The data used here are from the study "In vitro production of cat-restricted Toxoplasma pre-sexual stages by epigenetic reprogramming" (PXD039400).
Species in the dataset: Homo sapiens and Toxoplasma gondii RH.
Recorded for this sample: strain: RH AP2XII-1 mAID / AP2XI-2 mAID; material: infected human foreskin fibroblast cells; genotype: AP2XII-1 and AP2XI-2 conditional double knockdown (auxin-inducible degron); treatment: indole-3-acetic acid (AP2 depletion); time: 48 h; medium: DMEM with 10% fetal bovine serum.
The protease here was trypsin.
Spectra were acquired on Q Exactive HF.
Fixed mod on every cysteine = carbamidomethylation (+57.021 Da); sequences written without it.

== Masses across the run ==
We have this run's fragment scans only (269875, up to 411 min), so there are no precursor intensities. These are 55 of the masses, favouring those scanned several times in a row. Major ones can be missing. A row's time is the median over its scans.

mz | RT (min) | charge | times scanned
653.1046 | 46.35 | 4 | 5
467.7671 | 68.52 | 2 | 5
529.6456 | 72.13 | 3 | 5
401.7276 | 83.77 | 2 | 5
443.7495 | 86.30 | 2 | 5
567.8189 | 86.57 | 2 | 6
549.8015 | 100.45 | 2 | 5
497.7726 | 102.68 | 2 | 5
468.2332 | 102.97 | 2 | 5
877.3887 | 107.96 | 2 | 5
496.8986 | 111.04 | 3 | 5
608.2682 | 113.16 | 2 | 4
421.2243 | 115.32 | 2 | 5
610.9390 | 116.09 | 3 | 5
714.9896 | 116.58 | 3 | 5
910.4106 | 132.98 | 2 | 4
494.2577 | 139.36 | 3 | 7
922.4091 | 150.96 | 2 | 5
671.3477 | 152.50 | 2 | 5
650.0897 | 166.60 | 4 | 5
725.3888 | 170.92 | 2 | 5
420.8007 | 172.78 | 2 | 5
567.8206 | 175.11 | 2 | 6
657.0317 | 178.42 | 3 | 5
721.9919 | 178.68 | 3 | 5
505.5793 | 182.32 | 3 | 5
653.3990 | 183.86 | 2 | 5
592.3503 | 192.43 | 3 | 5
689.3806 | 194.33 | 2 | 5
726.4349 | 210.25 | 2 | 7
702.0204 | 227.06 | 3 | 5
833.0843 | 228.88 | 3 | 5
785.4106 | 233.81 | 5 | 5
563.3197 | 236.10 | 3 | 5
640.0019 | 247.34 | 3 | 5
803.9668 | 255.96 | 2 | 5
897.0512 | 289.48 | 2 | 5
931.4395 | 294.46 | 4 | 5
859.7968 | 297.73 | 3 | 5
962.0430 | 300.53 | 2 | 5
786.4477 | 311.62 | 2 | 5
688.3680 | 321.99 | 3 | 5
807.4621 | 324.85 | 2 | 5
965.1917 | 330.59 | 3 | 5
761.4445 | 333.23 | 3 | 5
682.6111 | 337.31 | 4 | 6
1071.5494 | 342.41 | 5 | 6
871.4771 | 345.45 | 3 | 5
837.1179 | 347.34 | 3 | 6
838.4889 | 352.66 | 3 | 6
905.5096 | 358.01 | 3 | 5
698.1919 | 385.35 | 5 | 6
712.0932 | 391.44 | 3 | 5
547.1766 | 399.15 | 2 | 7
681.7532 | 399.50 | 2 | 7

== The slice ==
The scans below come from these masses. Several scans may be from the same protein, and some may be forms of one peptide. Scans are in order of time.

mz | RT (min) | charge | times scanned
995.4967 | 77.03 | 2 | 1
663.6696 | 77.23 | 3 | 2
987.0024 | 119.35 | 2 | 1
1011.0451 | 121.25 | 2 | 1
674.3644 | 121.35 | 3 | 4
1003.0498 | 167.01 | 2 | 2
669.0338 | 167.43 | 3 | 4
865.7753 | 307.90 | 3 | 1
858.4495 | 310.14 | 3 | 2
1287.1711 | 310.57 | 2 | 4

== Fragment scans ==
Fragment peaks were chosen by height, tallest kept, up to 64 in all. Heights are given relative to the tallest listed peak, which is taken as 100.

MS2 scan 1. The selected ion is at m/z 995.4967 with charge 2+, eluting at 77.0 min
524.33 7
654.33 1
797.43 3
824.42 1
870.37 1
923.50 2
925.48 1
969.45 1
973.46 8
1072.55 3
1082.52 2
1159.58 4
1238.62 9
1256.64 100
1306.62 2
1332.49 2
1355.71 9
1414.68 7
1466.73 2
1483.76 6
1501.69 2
Matches: {"GVTTM(+15.99)QVPSFQGTDHVIR selected as M+1": 0.90}
Protein: Pyruvate kinase (BN1205_077720, A0A0F7UWM4, Toxoplasma gondii)
Ions assigned:
y4: 524.33
y7 +GTD: 797.43
y8 +Q: 925.48
y9 +F: 1072.55
y10 +S: 1159.58
y11 +P: 1256.64
y12 +V: 1355.71
y13 +Q: 1483.76
y11-H2O: 1238.62
y13-NH3: 1466.73

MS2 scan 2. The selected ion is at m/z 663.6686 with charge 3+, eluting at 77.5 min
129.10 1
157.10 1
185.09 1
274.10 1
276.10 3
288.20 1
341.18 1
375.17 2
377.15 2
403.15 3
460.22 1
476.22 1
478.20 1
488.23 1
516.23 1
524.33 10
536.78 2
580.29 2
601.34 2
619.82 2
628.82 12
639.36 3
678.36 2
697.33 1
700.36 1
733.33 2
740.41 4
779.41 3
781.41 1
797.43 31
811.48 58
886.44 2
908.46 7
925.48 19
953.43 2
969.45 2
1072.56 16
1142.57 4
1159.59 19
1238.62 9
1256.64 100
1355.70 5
Matches: {"GVTTM(+15.99)QVPSFQGTDHVIR": 0.99}
Protein: Pyruvate kinase (BN1205_077720, A0A0F7UWM4, Toxoplasma gondii)
Ions assigned:
y2 +IR: 288.20
y4 +HV: 524.33
y5 +D: 639.36
y6 +T: 740.41
y7 +G: 797.43
y8 +Q: 925.48
y9 +F: 1072.56
y9²⁺: 536.78
y10 +S: 1159.59
y10²⁺: 580.29
y11 +P: 1256.64
y11²⁺: 628.82
y12 +V: 1355.70
y12²⁺: 678.36
b2 +GV: 157.10
y8-NH3: 908.46
y10-NH3: 1142.57
y11-H2O: 1238.62
y11-H2O²⁺: 619.82
b4-H2O: 341.18
a2: 129.10
int PS: 185.09
int GTD: 274.10
int M(+15.99)Q: 276.10
int M(+15.99)QV: 375.17
int TM(+15.99)Q: 377.15
int PSFQ: 460.22
int TM(+15.99)QV: 476.22

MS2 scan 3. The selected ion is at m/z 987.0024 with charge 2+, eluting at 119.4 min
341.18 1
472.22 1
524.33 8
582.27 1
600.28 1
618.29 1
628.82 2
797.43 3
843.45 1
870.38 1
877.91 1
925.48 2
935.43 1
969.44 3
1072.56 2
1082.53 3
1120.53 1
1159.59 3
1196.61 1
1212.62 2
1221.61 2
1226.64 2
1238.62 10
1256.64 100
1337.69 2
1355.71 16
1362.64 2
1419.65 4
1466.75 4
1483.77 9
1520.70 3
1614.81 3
Relative to scan 2, this peptide measures about 15.99 Da lighter. The peaks in common include scan 2's y4, y7, y8, y9, y10, y11, y11²⁺ and y12.
Matches: {"GVTTMQVPSFQGTDHVIR": 0.99}
Protein: Pyruvate kinase (BN1205_077720, A0A0F7UWM4, Toxoplasma gondii)
Ions assigned:
y4: 524.33
y7 +GTD: 797.43
y8 +Q: 925.48
y9 +F: 1072.56
y10 +S: 1159.59
y11 +P: 1256.64
y11²⁺: 628.82
y12 +V: 1355.71
y13 +Q: 1483.77
y14 +M: 1614.81
b6: 618.29
y11-H2O: 1238.62
y12-H2O: 1337.69
y13-NH3: 1466.75
b4-H2O: 341.18
b5-H2O: 472.22
b6-H2O: 600.28

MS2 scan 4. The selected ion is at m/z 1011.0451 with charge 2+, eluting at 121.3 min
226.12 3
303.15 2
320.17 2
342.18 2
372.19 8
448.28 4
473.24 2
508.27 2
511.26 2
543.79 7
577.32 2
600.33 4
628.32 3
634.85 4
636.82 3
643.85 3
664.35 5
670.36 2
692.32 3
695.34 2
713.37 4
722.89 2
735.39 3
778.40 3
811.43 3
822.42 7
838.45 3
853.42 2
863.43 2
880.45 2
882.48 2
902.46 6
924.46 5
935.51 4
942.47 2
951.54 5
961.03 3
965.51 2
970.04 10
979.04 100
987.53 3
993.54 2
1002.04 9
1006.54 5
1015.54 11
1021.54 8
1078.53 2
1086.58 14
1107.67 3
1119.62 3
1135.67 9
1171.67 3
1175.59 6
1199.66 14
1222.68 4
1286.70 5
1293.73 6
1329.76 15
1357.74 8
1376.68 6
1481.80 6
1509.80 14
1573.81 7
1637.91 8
Matches: {"YRPM(+15.99)QPILALSASESTIK": 0.99}
Protein: Pyruvate kinase (BN1205_077720, A0A0F7UWM4, Toxoplasma gondii)
Ions assigned:
y4: 448.28
y5 +E: 577.32
y6 +S: 664.35
y7 +A: 735.39
y8 +S: 822.42
y9 +L: 935.51
y10 +A: 1006.54
y13 +PIL: 1329.76
b2 +YR: 320.17
b5 +PM(+15.99)Q: 692.32
b7 +PI: 902.46
b8 +L: 1015.54
b9 +A: 1086.58
b9²⁺: 543.79
b10 +L: 1199.66
b10²⁺: 600.33
b11 +S: 1286.70
b11²⁺: 643.85
b12 +A: 1357.74
b13²⁺ +S: 722.89
b14 +E: 1573.81
y16-CH4SO: 1637.91
b2-NH3: 303.15
b5-CH4SO: 628.32
b8-CH4SO: 951.54
b10-CH4SO: 1135.67
b11-H2O²⁺: 634.85
b12-CH4SO: 1293.73
b12-H2O²⁺: 670.36
b14-CH4SO: 1509.80
b14-H2O²⁺: 778.40
a10: 1171.67
precursor-CH4SO²⁺: 979.04
precursor-H2O²⁺: 1002.04

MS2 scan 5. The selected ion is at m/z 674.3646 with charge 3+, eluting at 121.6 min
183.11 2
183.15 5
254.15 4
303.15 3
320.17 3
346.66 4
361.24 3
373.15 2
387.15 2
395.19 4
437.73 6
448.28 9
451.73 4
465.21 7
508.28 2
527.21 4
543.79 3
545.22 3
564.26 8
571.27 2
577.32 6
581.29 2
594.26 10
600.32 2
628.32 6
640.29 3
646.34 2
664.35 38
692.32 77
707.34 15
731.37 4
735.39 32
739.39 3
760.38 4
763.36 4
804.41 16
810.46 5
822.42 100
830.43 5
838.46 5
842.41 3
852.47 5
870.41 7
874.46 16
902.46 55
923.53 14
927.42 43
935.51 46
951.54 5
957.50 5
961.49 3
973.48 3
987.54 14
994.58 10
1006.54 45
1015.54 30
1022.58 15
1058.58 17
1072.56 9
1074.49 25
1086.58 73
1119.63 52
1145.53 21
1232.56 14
The same neutral mass as scan 4, at another charge and at about the same time. Recurring here: that scan's b9²⁺, y4, y5, y6, y7, y8, y9 and y10.
Matches: {"YRPM(+15.99)QPILALSASESTIK": 0.99}
Protein: Pyruvate kinase (BN1205_077720, A0A0F7UWM4, Toxoplasma gondii)
Ions assigned:
y3 +TIK: 361.24
y4 +S: 448.28
y5 +E: 577.32
y6 +S: 664.35
y7 +A: 735.39
y8 +S: 822.42
y9 +L: 935.51
y10 +A: 1006.54
y11 +L: 1119.63
b2 +YR: 320.17
b4 +PM(+15.99): 564.26
b5 +Q: 692.32
b5²⁺: 346.66
b6²⁺ +P: 395.19
b7 +I: 902.46
b7²⁺: 451.73
b8 +L: 1015.54
b9 +A: 1086.58
b9²⁺: 543.79
y6-H2O: 646.34
y8-H2O: 804.41
b2-NH3: 303.15
b7-CH4SO: 838.46
b8-CH4SO: 951.54
b9-CH4SO: 1022.58
a7: 874.46
a9: 1058.58
int PM(+15.99)Q: 373.15

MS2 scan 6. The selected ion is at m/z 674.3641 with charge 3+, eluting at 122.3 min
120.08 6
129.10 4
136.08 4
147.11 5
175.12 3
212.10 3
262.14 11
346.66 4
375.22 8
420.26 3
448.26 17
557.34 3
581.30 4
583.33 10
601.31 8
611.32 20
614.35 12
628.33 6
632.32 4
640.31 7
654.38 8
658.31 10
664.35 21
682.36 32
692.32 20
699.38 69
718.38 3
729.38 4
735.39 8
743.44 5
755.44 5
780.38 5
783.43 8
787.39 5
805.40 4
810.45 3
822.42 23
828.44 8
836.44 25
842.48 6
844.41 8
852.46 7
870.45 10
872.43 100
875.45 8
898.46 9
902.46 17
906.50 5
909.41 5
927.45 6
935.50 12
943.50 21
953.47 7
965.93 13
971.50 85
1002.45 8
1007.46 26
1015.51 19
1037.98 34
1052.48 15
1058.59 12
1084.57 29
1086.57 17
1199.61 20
Same precursor as scan 5. Recurring here: that scan's b5, b5²⁺, b7, b9, y6, y7, y8 and y9.
Matches: {"YRPM(+15.99)QPILALSASESTIK": 0.90}
Protein: Pyruvate kinase (BN1205_077720, A0A0F7UWM4, Toxoplasma gondii)
Ions assigned:
y1 +K: 147.11
y6: 664.35
y7 +A: 735.39
y8 +S: 822.42
y9 +L: 935.50
b5: 692.32
b5²⁺: 346.66
b7 +PI: 902.46
b9 +LA: 1086.57
b14²⁺: 787.39
y1-H2O: 129.10
y7-NH3: 718.38
y8-NH3: 805.40
b16-H2O²⁺: 872.43
a9: 1058.59
immonium Y: 136.08

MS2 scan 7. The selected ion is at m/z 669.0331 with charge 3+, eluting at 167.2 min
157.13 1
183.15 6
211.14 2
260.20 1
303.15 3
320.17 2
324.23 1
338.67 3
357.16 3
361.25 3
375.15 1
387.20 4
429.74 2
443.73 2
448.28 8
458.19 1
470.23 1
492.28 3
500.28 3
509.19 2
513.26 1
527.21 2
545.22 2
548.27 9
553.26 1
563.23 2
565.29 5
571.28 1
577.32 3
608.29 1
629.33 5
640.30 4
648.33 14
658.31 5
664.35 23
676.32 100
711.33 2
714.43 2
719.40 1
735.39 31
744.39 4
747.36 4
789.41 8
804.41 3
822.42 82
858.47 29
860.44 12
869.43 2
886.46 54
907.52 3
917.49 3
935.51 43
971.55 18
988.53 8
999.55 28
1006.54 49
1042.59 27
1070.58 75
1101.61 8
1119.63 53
Against scan 6, the neutral mass is about 15.99 Da lighter. Recurring here: that scan's y6, y7, y8 and y9. Shifted by that mass, divided by the ion's charge: that scan's b5 to 676.32, b5²⁺ to 338.67, b7 to 886.46, b9 to 1070.58.
Matches: {"YRPMQPILALSASESTIK": 0.99}
Protein: Pyruvate kinase (BN1205_077720, A0A0F7UWM4, Toxoplasma gondii)
Ions assigned:
y2 +IK: 260.20
y3 +T: 361.25
y4 +S: 448.28
y5 +E: 577.32
y6 +S: 664.35
y7 +A: 735.39
y8 +S: 822.42
y9 +L: 935.51
y10 +A: 1006.54
y11 +L: 1119.63
b2 +YR: 320.17
b4 +PM: 548.27
b5 +Q: 676.32
b5²⁺: 338.67
b6²⁺ +P: 387.20
b7 +I: 886.46
b7²⁺: 443.73
b8 +L: 999.55
b8²⁺: 500.28
b9 +A: 1070.58
y8-H2O: 804.41
y9-H2O: 917.49
y10-H2O: 988.53
y11-H2O: 1101.61
b2-NH3: 303.15
b7-NH3: 869.43
a5: 648.33
a7: 858.47
a8: 971.55
a9: 1042.59
int PI-CO: 183.15
int PI: 211.14
int PIL: 324.23
int PMQ: 357.16
int SASE: 375.15
int RPMQ: 513.26

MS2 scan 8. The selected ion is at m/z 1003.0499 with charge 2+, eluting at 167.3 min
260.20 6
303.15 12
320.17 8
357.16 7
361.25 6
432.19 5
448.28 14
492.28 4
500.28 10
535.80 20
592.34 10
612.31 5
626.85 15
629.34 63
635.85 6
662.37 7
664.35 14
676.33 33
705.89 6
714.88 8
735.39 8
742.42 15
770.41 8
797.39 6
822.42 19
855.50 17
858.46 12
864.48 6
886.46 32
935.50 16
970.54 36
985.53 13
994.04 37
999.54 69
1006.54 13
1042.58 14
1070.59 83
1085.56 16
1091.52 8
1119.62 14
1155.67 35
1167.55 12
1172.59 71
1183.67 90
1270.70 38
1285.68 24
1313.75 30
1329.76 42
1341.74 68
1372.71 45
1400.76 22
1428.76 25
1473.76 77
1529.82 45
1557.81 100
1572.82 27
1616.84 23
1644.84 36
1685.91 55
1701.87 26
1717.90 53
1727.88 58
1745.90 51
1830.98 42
The same neutral mass as scan 7, in a different charge state and at about the same time. Shared peaks include scan 7's y3, y4, y6, y7, y8, y9, y10 and y11.
Matches: {"YRPMQPILALSASESTIK": 0.99}
Protein: Pyruvate kinase (BN1205_077720, A0A0F7UWM4, Toxoplasma gondii)
Ions assigned:
y2 +IK: 260.20
y3 +T: 361.25
y4 +S: 448.28
y6 +SE: 664.35
y7 +A: 735.39
y8 +S: 822.42
y9 +L: 935.50
y10 +A: 1006.54
y11 +L: 1119.62
y13 +PI: 1329.76
y16 +PMQ: 1685.91
b2 +YR: 320.17
b5 +PMQ: 676.33
b7 +PI: 886.46
b8 +L: 999.54
b9 +A: 1070.59
b9²⁺: 535.80
b10 +L: 1183.67
b10²⁺: 592.34
b11 +S: 1270.70
b11²⁺: 635.85
b12 +A: 1341.74
b13 +S: 1428.76
b13²⁺: 714.88
b14 +E: 1557.81
b15 +S: 1644.84
b16 +T: 1745.90
b2-NH3: 303.15
b11-H2O²⁺: 626.85
b12-H2O²⁺: 662.37
b13-H2O²⁺: 705.89
b14-H2O²⁺: 770.41
b16-H2O: 1727.88
a7: 858.46
a10: 1155.67
a12: 1313.75
a14: 1529.82
a15: 1616.84
a16: 1717.90
precursor-H2O²⁺: 994.04
int PMQ: 357.16
Further peaks fit a co-eluting peptide: GVQM(+15.99)VTSLSDDLLPSVNGR, charge 2, m/z 1002.51; its peaks: b4 432.19, y6 629.34, y7 742.42, y8 855.50, y9 970.54, y10 1085.56, y11 1172.59, y12 1285.68, y13 1372.71, y14 1473.76, y15 1572.82

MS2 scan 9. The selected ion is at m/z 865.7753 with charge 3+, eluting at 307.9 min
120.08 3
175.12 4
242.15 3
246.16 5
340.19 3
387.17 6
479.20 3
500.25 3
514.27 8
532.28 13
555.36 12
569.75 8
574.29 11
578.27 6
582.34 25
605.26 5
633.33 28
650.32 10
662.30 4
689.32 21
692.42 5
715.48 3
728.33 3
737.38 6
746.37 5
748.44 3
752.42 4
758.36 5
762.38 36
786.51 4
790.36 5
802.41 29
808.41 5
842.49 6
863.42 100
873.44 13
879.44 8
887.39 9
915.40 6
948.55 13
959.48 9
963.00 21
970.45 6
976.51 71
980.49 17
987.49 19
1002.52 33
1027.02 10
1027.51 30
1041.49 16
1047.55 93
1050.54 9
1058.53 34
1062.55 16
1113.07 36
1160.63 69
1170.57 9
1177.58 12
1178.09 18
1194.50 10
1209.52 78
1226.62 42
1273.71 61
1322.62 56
Matches: {"AAVETAECVNAAIILALTETGQTAR + a sodium ion in place of a proton (+21.982 Da) (site open)": 0.90}
Protein: Pyruvate kinase (BN1205_077720, A0A0F7UWM4, Toxoplasma gondii)
Ions assigned:
y1 +R: 175.12
y2 +A: 246.16
y5 +GQT: 532.28
y6 +T: 633.33
y7 +E: 762.38
y8 +T: 863.42
y9 +L: 976.51
y10 +A: 1047.55
y11 +L: 1160.63
y12 +I: 1273.71
y19²⁺: 1027.02
y20²⁺ +A: 1062.55
y21²⁺ +T: 1113.07
y22²⁺ +E: 1177.58
b3 +AAV: 242.15
b12: 1209.52
b13 +I: 1322.62
y5-H2O: 514.27
y9-NH3: 959.48

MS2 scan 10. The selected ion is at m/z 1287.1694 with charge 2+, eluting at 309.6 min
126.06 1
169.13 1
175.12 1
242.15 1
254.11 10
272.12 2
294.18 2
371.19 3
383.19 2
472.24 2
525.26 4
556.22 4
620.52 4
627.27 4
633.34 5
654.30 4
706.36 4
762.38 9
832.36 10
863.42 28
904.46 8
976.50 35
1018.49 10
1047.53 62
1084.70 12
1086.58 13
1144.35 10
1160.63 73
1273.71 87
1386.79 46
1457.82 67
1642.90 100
Against scan 9, the neutral mass is about 21.98 Da lighter. The peaks in common include that scan's y1, y6, y7, y8, y9, y10, y11 and y12.
Matches: {"AAVETAECVNAAIILALTETGQTAR": 0.99}
Protein: Pyruvate kinase (BN1205_077720, A0A0F7UWM4, Toxoplasma gondii)
Ions assigned:
y1 +R: 175.12
y6: 633.34
y7 +E: 762.38
y8 +T: 863.42
y9 +L: 976.50
y10 +A: 1047.53
y11 +L: 1160.63
y12 +I: 1273.71
y13 +I: 1386.79
y14 +A: 1457.82
y16 +NA: 1642.90
b3 +AAV: 242.15
b4 +E: 371.19
b5 +T: 472.24
b8 +AEC: 832.36
b6-H2O: 525.26

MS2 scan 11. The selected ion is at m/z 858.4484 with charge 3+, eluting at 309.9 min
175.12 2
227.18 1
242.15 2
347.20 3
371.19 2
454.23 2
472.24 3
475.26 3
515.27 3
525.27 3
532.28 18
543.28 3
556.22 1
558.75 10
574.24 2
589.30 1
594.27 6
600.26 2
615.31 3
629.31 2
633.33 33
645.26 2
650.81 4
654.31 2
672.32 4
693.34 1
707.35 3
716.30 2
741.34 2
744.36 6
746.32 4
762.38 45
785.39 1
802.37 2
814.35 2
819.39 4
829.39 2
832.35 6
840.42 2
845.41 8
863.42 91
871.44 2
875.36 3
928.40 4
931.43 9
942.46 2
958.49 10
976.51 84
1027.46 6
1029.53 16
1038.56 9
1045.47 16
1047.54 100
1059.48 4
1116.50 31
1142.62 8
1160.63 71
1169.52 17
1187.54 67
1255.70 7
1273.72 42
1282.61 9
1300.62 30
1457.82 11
The same neutral mass as scan 10, in a different charge state and at about the same time. The peaks in common include that scan's y6, y7, y8, y9, y10, y11, y12 and y14.
Matches: {"AAVETAECVNAAIILALTETGQTAR": 0.99}
Protein: Pyruvate kinase (BN1205_077720, A0A0F7UWM4, Toxoplasma gondii)
Ions assigned:
y1 +R: 175.12
y3 +TA: 347.20
y4 +Q: 475.26
y5 +G: 532.28
y6 +T: 633.33
y7 +E: 762.38
y8 +T: 863.42
y9 +L: 976.51
y10 +A: 1047.54
y11 +L: 1160.63
y12 +I: 1273.72
y14 +AI: 1457.82
b3 +AAV: 242.15
b4 +E: 371.19
b5 +T: 472.24
b6 +A: 543.28
b7 +E: 672.32
b8 +C: 832.35
b9 +V: 931.43
b10 +N: 1045.47
b11 +A: 1116.50
b12 +A: 1187.54
b13 +I: 1300.62
y8-H2O: 845.41
y9-H2O: 958.49
y10-H2O: 1029.53
y11-H2O: 1142.62
y12-H2O: 1255.70
b5-H2O: 454.23
b6-H2O: 525.27
b7-H2O: 654.31
b8-H2O: 814.35
b10-H2O: 1027.46
b12-H2O: 1169.52
b13-H2O: 1282.61
int II: 227.18

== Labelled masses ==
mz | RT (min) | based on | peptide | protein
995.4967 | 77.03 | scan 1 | GVTTM(+15.99)QVPSFQGTDHVIR selected as M+1 | Pyruvate kinase (A0A0F7UWM4)
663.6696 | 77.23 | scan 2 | GVTTM(+15.99)QVPSFQGTDHVIR | Pyruvate kinase (A0A0F7UWM4)
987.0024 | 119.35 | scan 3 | GVTTMQVPSFQGTDHVIR | Pyruvate kinase (A0A0F7UWM4)
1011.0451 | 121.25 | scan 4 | YRPM(+15.99)QPILALSASESTIK | Pyruvate kinase (A0A0F7UWM4)
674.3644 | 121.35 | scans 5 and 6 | YRPM(+15.99)QPILALSASESTIK | Pyruvate kinase (A0A0F7UWM4)
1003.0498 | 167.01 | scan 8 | YRPMQPILALSASESTIK | Pyruvate kinase (A0A0F7UWM4)
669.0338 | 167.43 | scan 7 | YRPMQPILALSASESTIK | Pyruvate kinase (A0A0F7UWM4)
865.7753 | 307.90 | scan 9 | AAVETAECVNAAIILALTETGQTAR with a sodium ion in place of a proton (+21.982 Da); the site is not settled | Pyruvate kinase (A0A0F7UWM4)
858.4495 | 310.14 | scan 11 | AAVETAECVNAAIILALTETGQTAR | Pyruvate kinase (A0A0F7UWM4)
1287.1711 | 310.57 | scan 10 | AAVETAECVNAAIILALTETGQTAR | Pyruvate kinase (A0A0F7UWM4)

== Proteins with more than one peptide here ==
- Scans 1, 2, 3, 4, 5, 6, 7, 8, 9, 10 and 11: 3 peptides of Pyruvate kinase (BN1205_077720, A0A0F7UWM4, Toxoplasma gondii). These scans cover residues 420-444, 449-466 and 473-490 of its 531 residues.